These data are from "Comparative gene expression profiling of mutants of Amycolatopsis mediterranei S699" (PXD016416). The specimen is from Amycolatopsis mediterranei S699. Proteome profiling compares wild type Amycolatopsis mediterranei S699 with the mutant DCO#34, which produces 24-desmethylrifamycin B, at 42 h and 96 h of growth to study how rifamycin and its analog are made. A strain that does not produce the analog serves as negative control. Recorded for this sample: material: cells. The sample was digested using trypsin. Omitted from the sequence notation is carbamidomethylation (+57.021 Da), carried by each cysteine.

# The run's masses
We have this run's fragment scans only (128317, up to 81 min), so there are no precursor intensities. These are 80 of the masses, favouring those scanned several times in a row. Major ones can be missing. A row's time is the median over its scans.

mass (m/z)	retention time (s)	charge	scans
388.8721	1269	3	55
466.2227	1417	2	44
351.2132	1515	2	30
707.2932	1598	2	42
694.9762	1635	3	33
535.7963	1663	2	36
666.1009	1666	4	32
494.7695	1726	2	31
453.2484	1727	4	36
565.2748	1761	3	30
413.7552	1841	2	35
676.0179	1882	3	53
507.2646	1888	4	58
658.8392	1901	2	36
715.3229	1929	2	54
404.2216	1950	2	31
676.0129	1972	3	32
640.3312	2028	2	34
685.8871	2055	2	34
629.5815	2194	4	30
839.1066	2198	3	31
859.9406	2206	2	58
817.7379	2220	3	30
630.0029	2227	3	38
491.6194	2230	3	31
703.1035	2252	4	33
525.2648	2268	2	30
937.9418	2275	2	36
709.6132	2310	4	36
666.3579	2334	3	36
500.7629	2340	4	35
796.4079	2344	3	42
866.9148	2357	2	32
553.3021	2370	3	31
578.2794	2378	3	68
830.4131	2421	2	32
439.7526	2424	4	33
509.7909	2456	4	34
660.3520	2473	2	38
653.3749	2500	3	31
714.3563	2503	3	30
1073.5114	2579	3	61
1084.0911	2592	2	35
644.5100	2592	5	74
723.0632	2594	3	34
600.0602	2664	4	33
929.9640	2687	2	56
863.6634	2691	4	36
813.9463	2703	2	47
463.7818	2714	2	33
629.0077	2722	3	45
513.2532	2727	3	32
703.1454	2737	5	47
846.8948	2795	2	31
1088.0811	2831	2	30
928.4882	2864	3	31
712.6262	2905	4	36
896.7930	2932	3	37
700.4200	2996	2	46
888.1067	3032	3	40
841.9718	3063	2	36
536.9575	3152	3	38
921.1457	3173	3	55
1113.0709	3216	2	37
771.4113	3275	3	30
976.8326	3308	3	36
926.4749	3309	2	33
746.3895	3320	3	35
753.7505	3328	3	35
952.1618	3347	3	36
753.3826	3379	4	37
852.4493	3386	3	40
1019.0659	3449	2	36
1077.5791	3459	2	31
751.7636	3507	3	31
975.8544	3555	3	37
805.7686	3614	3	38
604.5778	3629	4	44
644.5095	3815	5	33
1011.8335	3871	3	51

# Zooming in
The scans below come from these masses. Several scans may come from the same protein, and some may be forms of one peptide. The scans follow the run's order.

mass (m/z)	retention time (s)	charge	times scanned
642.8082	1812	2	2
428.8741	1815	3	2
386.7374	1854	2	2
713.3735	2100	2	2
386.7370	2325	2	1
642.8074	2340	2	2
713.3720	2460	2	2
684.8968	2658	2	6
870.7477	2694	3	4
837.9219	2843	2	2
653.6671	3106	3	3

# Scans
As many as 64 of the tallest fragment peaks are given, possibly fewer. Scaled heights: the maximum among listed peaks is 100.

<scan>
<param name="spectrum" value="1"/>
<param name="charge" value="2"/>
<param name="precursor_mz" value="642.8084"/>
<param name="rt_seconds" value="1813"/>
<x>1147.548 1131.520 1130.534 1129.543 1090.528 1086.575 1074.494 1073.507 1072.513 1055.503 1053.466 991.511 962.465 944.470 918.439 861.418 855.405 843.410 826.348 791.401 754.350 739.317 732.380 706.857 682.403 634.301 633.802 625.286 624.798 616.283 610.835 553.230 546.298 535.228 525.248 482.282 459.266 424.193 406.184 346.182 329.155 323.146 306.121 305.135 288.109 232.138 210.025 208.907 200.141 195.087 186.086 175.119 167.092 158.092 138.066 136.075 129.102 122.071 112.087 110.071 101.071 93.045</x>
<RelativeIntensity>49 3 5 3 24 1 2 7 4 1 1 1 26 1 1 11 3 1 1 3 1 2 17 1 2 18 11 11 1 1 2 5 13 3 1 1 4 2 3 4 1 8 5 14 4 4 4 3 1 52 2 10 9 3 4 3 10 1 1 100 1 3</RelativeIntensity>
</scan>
Fragment assignments:
  110.07 imm(H)
  195.09 b2
  1147.55 y10
  962.47 y8
  1090.53 y9
  732.38 y6
  305.14 b3-H2O
  546.30 y5
  861.42 y7
  633.80 parent-H2O²⁺
  175.12 y1
  167.09 a2
  323.15 b3
  1073.51 y9-NH3
  553.23 b5
  306.12 b3-NH3
  1072.51 y9-H2O
  346.18 y3
  232.14 y2
  459.27 y4
  535.23 b5-H2O
  1129.54 y10-H2O
  158.09 y1-NH3
  406.18 b4-H2O
  186.09 int. GQ
  424.19 b4
  739.32 b6
  112.09 imm(R-NH3)
  329.16 y3-NH3
  1053.47 b9
  843.41 y7-H2O
  101.07 imm(Q)
  826.35 b7
Proposed peptides:
#1 HGQTEWSLNGR (prob. 0.99)

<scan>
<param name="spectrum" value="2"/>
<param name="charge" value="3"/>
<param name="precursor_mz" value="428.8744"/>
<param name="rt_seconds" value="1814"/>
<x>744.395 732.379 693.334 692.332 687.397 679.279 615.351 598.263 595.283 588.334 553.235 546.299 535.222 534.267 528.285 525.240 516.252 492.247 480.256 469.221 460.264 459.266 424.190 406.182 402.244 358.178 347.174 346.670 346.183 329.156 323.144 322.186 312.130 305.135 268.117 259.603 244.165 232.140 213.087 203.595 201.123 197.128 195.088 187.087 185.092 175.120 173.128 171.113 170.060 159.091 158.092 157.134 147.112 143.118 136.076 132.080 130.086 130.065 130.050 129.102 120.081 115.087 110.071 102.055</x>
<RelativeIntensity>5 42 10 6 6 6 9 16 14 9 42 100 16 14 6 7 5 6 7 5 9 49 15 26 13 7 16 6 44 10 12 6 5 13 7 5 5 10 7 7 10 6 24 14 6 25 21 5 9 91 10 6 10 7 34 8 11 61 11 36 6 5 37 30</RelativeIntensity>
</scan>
The same neutral mass as scan 1, at another charge and at about the same time. The peaks in common include scan 1's b4, b5, y1, y2, y3, y4, y5 and y6.
Fragment assignments:
  546.30 y5
  159.09 imm(W)
  459.27 y4
  346.18 y3
  553.24 b5
  732.38 y6
  110.07 imm(H)
  102.06 imm(E)
  406.18 b4-H2O
  175.12 y1
  195.09 b2
  173.13 int. SL-CO
  535.22 b5-H2O
  424.19 b4
  305.14 b3-H2O
  323.14 b3
  329.16 y3-NH3
  201.12 int. SL
  158.09 y1-NH3
  232.14 y2
  203.60 b4-H2O²⁺
  525.24 a5
  268.12 b5-H2O²⁺
  358.18 y6-NH3²⁺
  528.29 y5-H2O
Proposed peptides:
#1 HGQTEWSLNGR (prob. 0.99)

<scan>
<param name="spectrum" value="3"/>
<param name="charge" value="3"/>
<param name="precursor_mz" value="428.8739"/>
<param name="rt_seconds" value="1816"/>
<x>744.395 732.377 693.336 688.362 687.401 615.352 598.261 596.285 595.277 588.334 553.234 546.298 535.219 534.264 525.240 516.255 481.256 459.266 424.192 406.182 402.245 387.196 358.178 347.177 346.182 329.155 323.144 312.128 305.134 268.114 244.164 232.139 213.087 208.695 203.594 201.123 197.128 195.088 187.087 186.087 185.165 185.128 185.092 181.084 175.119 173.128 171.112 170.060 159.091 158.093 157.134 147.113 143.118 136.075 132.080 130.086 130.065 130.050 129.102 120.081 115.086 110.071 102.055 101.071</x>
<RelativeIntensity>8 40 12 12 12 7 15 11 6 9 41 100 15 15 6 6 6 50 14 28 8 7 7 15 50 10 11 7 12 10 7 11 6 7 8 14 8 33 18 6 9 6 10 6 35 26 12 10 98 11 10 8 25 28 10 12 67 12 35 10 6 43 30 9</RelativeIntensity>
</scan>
The same precursor as scan 2 and at about the same time. Shared peaks include that scan's b4, b5, y1, y2, y3, y4, y5 and y6.
Fragment assignments:
  546.30 y5
  159.09 imm(W)
  346.18 y3
  459.27 y4
  110.07 imm(H)
  553.23 b5
  732.38 y6
  175.12 y1
  195.09 b2
  102.06 imm(E)
  406.18 b4-H2O
  173.13 int. SL-CO
  535.22 b5-H2O
  424.19 b4
  201.12 int. SL
  305.13 b3-H2O
  323.14 b3
  158.09 y1-NH3
  232.14 y2
  329.16 y3-NH3
  268.11 b5-H2O²⁺
  101.07 imm(Q)
  203.59 b4-H2O²⁺
  358.18 y6-NH3²⁺
  525.24 a5
  186.09 int. GQ
Proposed peptides:
#1 HGQTEWSLNGR (prob. 0.99)

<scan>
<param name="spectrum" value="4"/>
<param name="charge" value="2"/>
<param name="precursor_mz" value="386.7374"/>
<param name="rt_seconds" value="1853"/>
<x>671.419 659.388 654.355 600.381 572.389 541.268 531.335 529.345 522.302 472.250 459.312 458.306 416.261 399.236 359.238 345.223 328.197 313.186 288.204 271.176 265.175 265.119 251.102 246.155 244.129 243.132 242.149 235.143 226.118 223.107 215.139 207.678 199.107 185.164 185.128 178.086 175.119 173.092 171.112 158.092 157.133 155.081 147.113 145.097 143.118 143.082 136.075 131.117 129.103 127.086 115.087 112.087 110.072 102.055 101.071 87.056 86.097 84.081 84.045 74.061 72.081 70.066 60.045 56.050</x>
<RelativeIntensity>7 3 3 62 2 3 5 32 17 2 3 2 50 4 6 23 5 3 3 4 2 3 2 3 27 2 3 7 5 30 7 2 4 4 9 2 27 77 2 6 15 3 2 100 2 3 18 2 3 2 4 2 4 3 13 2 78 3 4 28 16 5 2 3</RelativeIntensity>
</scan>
Fragment assignments:
  145.10 a2
  86.10 imm(L/I)
  173.09 b2
  600.38 y6
  416.26 y4
  529.35 y5
  74.06 a1
  175.12 y1
  244.13 b3
  345.22 y3
  157.13 int. AL-CO
  185.13 int. AL
  671.42 y7
  158.09 y1-NH3
  328.20 y3-NH3
  226.12 b3-H2O
  115.09 int. AA-CO
  271.18 y2-NH3
  399.24 y4-NH3
  288.20 y2
  143.08 int. AA
  313.19 int. ALAG
  155.08 b2-H2O
  242.15 int. LAG
  143.12 int. GL-CO
  265.18 y5²⁺
  171.11 int. GL
  112.09 imm(R-NH3)
Proposed peptides:
#1 TAALAGLR (prob. 0.99)

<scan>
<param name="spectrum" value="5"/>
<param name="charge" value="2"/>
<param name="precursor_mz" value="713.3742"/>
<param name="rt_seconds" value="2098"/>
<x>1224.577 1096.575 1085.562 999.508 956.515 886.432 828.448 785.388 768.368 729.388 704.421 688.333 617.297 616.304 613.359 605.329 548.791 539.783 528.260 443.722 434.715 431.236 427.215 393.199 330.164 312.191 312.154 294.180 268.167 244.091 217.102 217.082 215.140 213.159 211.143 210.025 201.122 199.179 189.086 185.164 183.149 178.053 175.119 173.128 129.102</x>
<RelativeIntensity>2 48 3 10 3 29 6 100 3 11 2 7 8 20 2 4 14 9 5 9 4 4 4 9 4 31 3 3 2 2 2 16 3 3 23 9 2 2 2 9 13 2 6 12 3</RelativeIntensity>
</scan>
Fragment assignments:
  785.39 y8
  1096.58 y11
  312.19 int. PLT
  886.43 y9
  211.14 int. IP
  217.08 b2
  548.79 y11²⁺
  183.15 int. IP-CO
  999.51 y10
  539.78 y11-H2O²⁺
  393.20 y8²⁺
  443.72 y9²⁺
  617.30 y6
  688.33 y7
  175.12 y1
  431.24 y4
  330.16 b3
  427.22 b4
  605.33 y12²⁺
  434.72 y9-H2O²⁺
  768.37 y8-NH3
  215.14 int. LT
  294.18 int. PLT-H2O
  312.15 b3-H2O
  244.09 int. GEG
  189.09 a2
Proposed peptides:
#1 TDIPLTPAGEGQAR (prob. 0.99)

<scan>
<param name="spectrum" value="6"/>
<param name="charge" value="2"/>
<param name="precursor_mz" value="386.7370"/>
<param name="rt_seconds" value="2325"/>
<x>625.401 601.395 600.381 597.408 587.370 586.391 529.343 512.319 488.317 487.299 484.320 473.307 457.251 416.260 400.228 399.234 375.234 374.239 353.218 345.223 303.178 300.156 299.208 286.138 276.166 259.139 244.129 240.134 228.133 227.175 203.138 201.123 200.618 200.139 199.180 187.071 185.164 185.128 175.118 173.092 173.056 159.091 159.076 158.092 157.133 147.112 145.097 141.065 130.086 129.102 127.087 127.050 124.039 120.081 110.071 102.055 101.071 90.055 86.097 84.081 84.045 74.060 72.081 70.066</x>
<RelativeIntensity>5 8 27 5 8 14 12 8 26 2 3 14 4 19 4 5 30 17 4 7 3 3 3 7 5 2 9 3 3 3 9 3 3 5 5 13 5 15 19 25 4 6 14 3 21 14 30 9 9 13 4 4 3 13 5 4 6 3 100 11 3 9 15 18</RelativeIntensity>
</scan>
The same precursor as scan 4, but 8 min later. Shared peaks include scan 4's b2, b3, y1, y3, y4, y5 and y6.
Fragment assignments:
  86.10 imm(L/I)
  145.10 a2
  600.38 y6
  173.09 b2
  416.26 y4
  175.12 y1
  529.34 y5
  244.13 b3
  74.06 a1
  512.32 y5-NH3
  345.22 y3
  399.23 y4-NH3
  158.09 y1-NH3
Proposed peptides:
#1 TAALAGLR (prob. 0.99)

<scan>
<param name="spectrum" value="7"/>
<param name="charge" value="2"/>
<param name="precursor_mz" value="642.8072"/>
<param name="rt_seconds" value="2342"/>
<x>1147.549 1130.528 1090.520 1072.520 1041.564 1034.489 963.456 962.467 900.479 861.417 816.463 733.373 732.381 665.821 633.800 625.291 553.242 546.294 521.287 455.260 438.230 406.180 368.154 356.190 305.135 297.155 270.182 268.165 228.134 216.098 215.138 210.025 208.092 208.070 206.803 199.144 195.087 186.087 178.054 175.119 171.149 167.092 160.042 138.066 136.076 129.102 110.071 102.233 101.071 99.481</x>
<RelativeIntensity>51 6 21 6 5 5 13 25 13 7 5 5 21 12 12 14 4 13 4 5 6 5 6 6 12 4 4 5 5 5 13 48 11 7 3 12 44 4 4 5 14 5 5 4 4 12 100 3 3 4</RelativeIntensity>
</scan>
Same neutral mass as scan 3, in a different charge state, but 9 min later. The peaks in common include scan 3's b2, b5, y1, y5 and y6.
Fragment assignments:
  110.07 imm(H)
  1147.55 y10
  195.09 b2
  962.47 y8
  732.38 y6
  1090.52 y9
  546.29 y5
  633.80 parent-H2O²⁺
  305.14 b3-H2O
  861.42 y7
  1072.52 y9-H2O
  1130.53 y10-NH3
  228.13 int. LN
  167.09 a2
  406.18 b4-H2O
  175.12 y1
  186.09 int. GQ
  553.24 b5
  101.07 imm(Q)
Proposed peptides:
#1 HGQTEWSLNGR (prob. 0.99)

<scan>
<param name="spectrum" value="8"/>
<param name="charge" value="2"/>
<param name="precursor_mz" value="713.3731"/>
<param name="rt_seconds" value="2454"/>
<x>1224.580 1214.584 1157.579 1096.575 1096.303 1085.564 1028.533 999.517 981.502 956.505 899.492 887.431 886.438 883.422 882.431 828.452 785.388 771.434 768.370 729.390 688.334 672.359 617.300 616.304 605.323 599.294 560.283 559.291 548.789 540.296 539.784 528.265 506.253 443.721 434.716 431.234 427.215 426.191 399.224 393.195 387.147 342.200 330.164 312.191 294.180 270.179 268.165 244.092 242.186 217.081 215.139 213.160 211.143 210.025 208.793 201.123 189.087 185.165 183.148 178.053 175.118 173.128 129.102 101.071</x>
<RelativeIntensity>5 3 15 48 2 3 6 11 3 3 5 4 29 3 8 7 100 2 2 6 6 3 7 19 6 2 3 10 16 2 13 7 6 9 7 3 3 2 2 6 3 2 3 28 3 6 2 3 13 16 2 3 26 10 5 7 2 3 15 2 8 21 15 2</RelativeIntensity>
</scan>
The same precursor as scan 5, but 6 min later. Shared peaks include scan 5's y8, y8²⁺, y9, y9²⁺, y10, y11, y11²⁺ and y12²⁺.
Fragment assignments:
  785.39 y8
  1096.58 y11
  886.44 y9
  312.19 int. PLT
  211.14 int. IP
  217.08 b2
  548.79 y11²⁺
  183.15 int. IP-CO
  539.78 y11-H2O²⁺
  999.52 y10
  443.72 y9²⁺
  175.12 y1
  434.72 y9-H2O²⁺
  617.30 y6
  393.20 y8²⁺
  605.32 y12²⁺
  688.33 y7
  431.23 y4
  244.09 int. GEG
  294.18 int. PLT-H2O
  330.16 b3
  427.22 b4
  981.50 y10-H2O
  560.28 y5
  399.22 a4
  189.09 a2
  599.29 y6-H2O
  768.37 y8-NH3
  215.14 int. LT
  540.30 b5
  101.07 imm(Q)
Proposed peptides:
#1 TDIPLTPAGEGQAR (prob. 0.99)

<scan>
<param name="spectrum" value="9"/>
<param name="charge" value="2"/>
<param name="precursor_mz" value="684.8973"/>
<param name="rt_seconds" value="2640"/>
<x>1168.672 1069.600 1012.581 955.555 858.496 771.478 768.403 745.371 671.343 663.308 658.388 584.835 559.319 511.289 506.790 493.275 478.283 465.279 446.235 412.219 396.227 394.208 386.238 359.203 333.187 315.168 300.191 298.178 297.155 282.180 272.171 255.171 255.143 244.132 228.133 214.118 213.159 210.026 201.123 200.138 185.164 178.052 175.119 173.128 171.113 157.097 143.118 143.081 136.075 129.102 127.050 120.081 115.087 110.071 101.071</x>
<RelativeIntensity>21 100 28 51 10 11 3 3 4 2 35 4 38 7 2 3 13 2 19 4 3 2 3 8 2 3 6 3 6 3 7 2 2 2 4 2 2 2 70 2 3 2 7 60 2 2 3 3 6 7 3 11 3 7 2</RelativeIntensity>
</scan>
Fragment assignments:
  1069.60 y11
  201.12 b2
  173.13 a2
  955.56 y9
  559.32 y5
  658.39 y6
  1012.58 y10
  1168.67 y12
  446.24 y4
  478.28 y9²⁺
  771.48 y7
  858.50 y8
  359.20 y3
  129.10 int. VG-CO
  272.17 y2
  175.12 y1
  511.29 b6
  300.19 b3
  584.84 y12²⁺
  493.28 b6-H2O
  298.18 int. PSL
  386.24 y7²⁺
  185.16 int. LV-CO
  396.23 b5-H2O
  282.18 b3-H2O
  506.79 y10²⁺
  214.12 int. VGG
  213.16 int. LV
  157.10 int. VG
  255.14 y2-NH3
Proposed peptides:
#1 SLVGGPSLVLSSPR (prob. 0.99)

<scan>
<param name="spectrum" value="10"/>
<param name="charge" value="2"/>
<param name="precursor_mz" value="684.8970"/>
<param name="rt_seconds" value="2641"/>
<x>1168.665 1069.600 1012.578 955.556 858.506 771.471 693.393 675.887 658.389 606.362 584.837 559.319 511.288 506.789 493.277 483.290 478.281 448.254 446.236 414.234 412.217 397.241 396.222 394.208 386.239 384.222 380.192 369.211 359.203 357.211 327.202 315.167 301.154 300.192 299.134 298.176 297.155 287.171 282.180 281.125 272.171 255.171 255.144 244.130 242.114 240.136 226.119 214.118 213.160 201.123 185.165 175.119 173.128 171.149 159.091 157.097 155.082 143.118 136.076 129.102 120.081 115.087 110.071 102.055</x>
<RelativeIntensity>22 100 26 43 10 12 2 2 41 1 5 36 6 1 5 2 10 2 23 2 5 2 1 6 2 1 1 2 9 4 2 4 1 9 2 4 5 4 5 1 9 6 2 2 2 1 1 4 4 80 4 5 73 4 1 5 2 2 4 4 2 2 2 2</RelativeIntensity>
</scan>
The same precursor as scan 9 and at about the same time. The peaks in common include scan 9's y8, y9, y9²⁺, y10, y10²⁺, y11, y12 and y12²⁺.
Fragment assignments:
  1069.60 y11
  201.12 b2
  173.13 a2
  955.56 y9
  658.39 y6
  559.32 y5
  1012.58 y10
  446.24 y4
  1168.67 y12
  771.47 y7
  858.51 y8
  478.28 y9²⁺
  359.20 y3
  300.19 b3
  272.17 y2
  511.29 b6
  493.28 b6-H2O
  584.84 y12²⁺
  175.12 y1
  282.18 b3-H2O
  157.10 int. VG
  185.17 int. LV-CO
  298.18 int. PSL
  129.10 int. VG-CO
  357.21 b4
  213.16 int. LV
  214.12 int. VGG
  693.39 b8-H2O
  327.20 int. LVGG
  255.14 y2-NH3
  483.29 a6
  155.08 int. GP
  675.89 parent-H2O²⁺
  299.13 int. GGPS
  386.24 y7²⁺
  414.23 b5
  242.11 int. GPS
  396.22 b5-H2O
  506.79 y10²⁺
Proposed peptides:
#1 SLVGGPSLVLSSPR (prob. 0.99)

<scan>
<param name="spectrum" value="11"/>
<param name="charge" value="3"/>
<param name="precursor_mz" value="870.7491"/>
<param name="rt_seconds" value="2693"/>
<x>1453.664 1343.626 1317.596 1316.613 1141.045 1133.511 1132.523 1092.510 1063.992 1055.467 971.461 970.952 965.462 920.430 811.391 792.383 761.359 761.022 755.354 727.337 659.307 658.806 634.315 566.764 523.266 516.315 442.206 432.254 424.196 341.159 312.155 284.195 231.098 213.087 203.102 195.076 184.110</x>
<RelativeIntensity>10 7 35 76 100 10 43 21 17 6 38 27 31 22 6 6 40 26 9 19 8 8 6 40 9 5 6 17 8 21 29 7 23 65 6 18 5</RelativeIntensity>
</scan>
Fragment assignments:
  1141.05 y22²⁺
  1316.61 y14
  213.09 b2-H2O
  1132.52 y12
  761.36 y22³⁺+i
  566.76 y12²⁺
  971.46 y19²⁺+i
  312.16 b3-H2O
  970.95 y19²⁺
  761.02 y22³⁺
  231.10 b2
  920.43 y18²⁺
  341.16 int. PGW
  1092.51 y21²⁺
  727.34 y15²⁺
  1063.99 y20²⁺
  432.25 y4
  1453.66 y15
  659.31 y14²⁺+i
  658.81 y14²⁺
  792.38 y8
  442.21 int. PGWT
  634.32 y6
  203.10 a2
Proposed peptides:
#1 ETVPGWTVWTHPSPGGESASDVSAR (prob. 0.99)

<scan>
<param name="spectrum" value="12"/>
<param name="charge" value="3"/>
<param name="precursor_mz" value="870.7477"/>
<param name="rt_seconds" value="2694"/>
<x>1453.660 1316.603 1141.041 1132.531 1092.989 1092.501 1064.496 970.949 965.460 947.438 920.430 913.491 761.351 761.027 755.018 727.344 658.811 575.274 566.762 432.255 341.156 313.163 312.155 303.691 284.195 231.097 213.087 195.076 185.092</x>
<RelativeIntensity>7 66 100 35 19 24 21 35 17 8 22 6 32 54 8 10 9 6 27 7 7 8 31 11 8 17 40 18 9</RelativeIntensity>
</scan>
The same precursor as scan 11 and at about the same time. The peaks in common include scan 11's y14²⁺, y15, y15²⁺, y18²⁺, y19²⁺, y21²⁺, y22²⁺ and y22³⁺.
Fragment assignments:
  1141.04 y22²⁺
  1316.60 y14
  761.03 y22³⁺
  213.09 b2-H2O
  1132.53 y12
  970.95 y19²⁺
  312.16 b3-H2O
  566.76 y12²⁺
  1092.50 y21²⁺
  920.43 y18²⁺
  231.10 b2
  727.34 y15²⁺
  185.09 int. PS
  658.81 y14²⁺
  1453.66 y15
  432.26 y4
Proposed peptides:
#1 ETVPGWTVWTHPSPGGESASDVSAR (prob. 0.90)

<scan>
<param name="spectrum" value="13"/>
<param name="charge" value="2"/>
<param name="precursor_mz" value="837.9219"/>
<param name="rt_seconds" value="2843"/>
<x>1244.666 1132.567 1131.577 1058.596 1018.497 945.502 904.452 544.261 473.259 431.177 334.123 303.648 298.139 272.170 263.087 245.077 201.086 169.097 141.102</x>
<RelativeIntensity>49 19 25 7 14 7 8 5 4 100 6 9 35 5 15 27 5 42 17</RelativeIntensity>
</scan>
Fragment assignments:
  431.18 y4
  1244.67 b11
  169.10 int. PA
  298.14 int. PAE
  245.08 y2-H2O
  1131.58 b10
  1132.57 y10-H2O
  141.10 int. PA-CO
  263.09 y2
  1018.50 b9
  904.45 b8
  334.12 y3
  201.09 int. AE
  544.26 y5
Proposed peptides:
#1 GEPQIEHLNLLPAED (prob. 0.90)

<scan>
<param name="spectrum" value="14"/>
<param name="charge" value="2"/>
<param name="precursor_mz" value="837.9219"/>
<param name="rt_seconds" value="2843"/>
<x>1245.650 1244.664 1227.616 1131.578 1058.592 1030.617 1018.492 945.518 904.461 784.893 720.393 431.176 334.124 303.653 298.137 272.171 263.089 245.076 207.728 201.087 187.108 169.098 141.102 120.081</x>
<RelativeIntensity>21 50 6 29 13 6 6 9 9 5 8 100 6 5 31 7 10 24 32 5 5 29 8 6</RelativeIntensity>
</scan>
The same precursor as scan 13 and at about the same time. The peaks in common include scan 13's b8, b9, b10, b11, y2, y3 and y4.
Fragment assignments:
  431.18 y4
  1244.66 b11
  298.14 int. PAE
  1131.58 b10
  169.10 int. PA
  245.08 y2-H2O
  1245.65 y11-H2O
  263.09 y2
  904.46 b8
  141.10 int. PA-CO
  334.12 y3
  1018.49 b9
  201.09 int. AE
Proposed peptides:
#1 GEPQIEHLNLLPAED (prob. 0.90)

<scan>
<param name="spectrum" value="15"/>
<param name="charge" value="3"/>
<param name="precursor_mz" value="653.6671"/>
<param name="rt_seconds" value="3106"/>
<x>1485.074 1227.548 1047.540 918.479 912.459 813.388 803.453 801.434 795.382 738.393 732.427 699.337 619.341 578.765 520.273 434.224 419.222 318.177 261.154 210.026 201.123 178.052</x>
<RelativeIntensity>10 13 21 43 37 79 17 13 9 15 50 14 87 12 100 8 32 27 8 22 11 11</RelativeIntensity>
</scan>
Fragment assignments:
  520.27 y6
  619.34 y7
  813.39 b7
  732.43 y8
  918.48 y10
  912.46 b8
  419.22 y5
  318.18 y4
  1047.54 y11
  803.45 y9
  699.34 b6
  1227.55 b11
  578.77 b10²⁺
  201.12 int. VT
  795.38 b7-H2O
  261.15 y3
Proposed peptides:
#1 VHSFLDNVEDALVTTGGGK (prob. 0.99)

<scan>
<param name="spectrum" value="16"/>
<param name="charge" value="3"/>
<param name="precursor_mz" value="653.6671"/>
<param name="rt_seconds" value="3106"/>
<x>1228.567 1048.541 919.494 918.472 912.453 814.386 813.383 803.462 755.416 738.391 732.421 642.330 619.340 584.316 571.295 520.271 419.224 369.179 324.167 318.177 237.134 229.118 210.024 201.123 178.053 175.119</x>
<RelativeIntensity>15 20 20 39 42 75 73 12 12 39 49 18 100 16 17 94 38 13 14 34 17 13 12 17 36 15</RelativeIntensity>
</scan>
The same precursor as scan 15 and at about the same time. Recurring here: that scan's b7, b8, y4, y5, y6, y7, y8 and y9.
Fragment assignments:
  619.34 y7
  520.27 y6
  814.39 b7+i
  813.38 b7
  732.42 y8
  912.45 b8
  419.22 y5
  318.18 y4
  201.12 int. VT
  237.13 b2
  584.32 b5
  324.17 b3
  229.12 int. LD
  803.46 y9
Proposed peptides:
#1 VHSFLDNVEDALVTTGGGK (prob. 0.99)

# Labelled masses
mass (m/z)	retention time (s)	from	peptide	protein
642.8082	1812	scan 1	HGQTEWSLNGR	Phosphoglycerate mutase (A0A9R0P5P9)
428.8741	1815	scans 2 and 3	HGQTEWSLNGR	Phosphoglycerate mutase (A0A9R0P5P9)
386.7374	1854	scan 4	TAALAGLR	Phosphoglycerate mutase (A0A9R0P5P9)
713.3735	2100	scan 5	TDIPLTPAGEGQAR	Phosphoglycerate mutase (A0A9R0P5P9)
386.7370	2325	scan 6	TAALAGLR	Phosphoglycerate mutase (A0A9R0P5P9)
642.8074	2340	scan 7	HGQTEWSLNGR	Phosphoglycerate mutase (A0A9R0P5P9)
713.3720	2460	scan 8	TDIPLTPAGEGQAR	Phosphoglycerate mutase (A0A9R0P5P9)
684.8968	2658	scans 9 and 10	SLVGGPSLVLSSPR	Phosphoglycerate mutase (A0A9R0P5P9)
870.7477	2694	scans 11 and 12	ETVPGWTVWTHPSPGGESASDVSAR	Phosphoglycerate mutase (A0A9R0P5P9)
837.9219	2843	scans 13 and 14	GEPQIEHLNLLPAED	Phosphoglycerate mutase (A0A9R0P5P9)
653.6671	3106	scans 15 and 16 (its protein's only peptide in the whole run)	VHSFLDNVEDALVTTGGGK	Enoyl-CoA hydratase (A0A9R0NTY9) (rests on one peptide)

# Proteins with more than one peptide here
- Scans 1, 2, 3, 4, 5, 6, 7, 8, 9, 10, 11, 12, 13 and 14: 6 peptides of Phosphoglycerate mutase (RAM_40945, A0A9R0P5P9). These scans cover residues 10-20, 25-38, 46-59, 65-72, 98-122 and 181-195 of its 195 residues.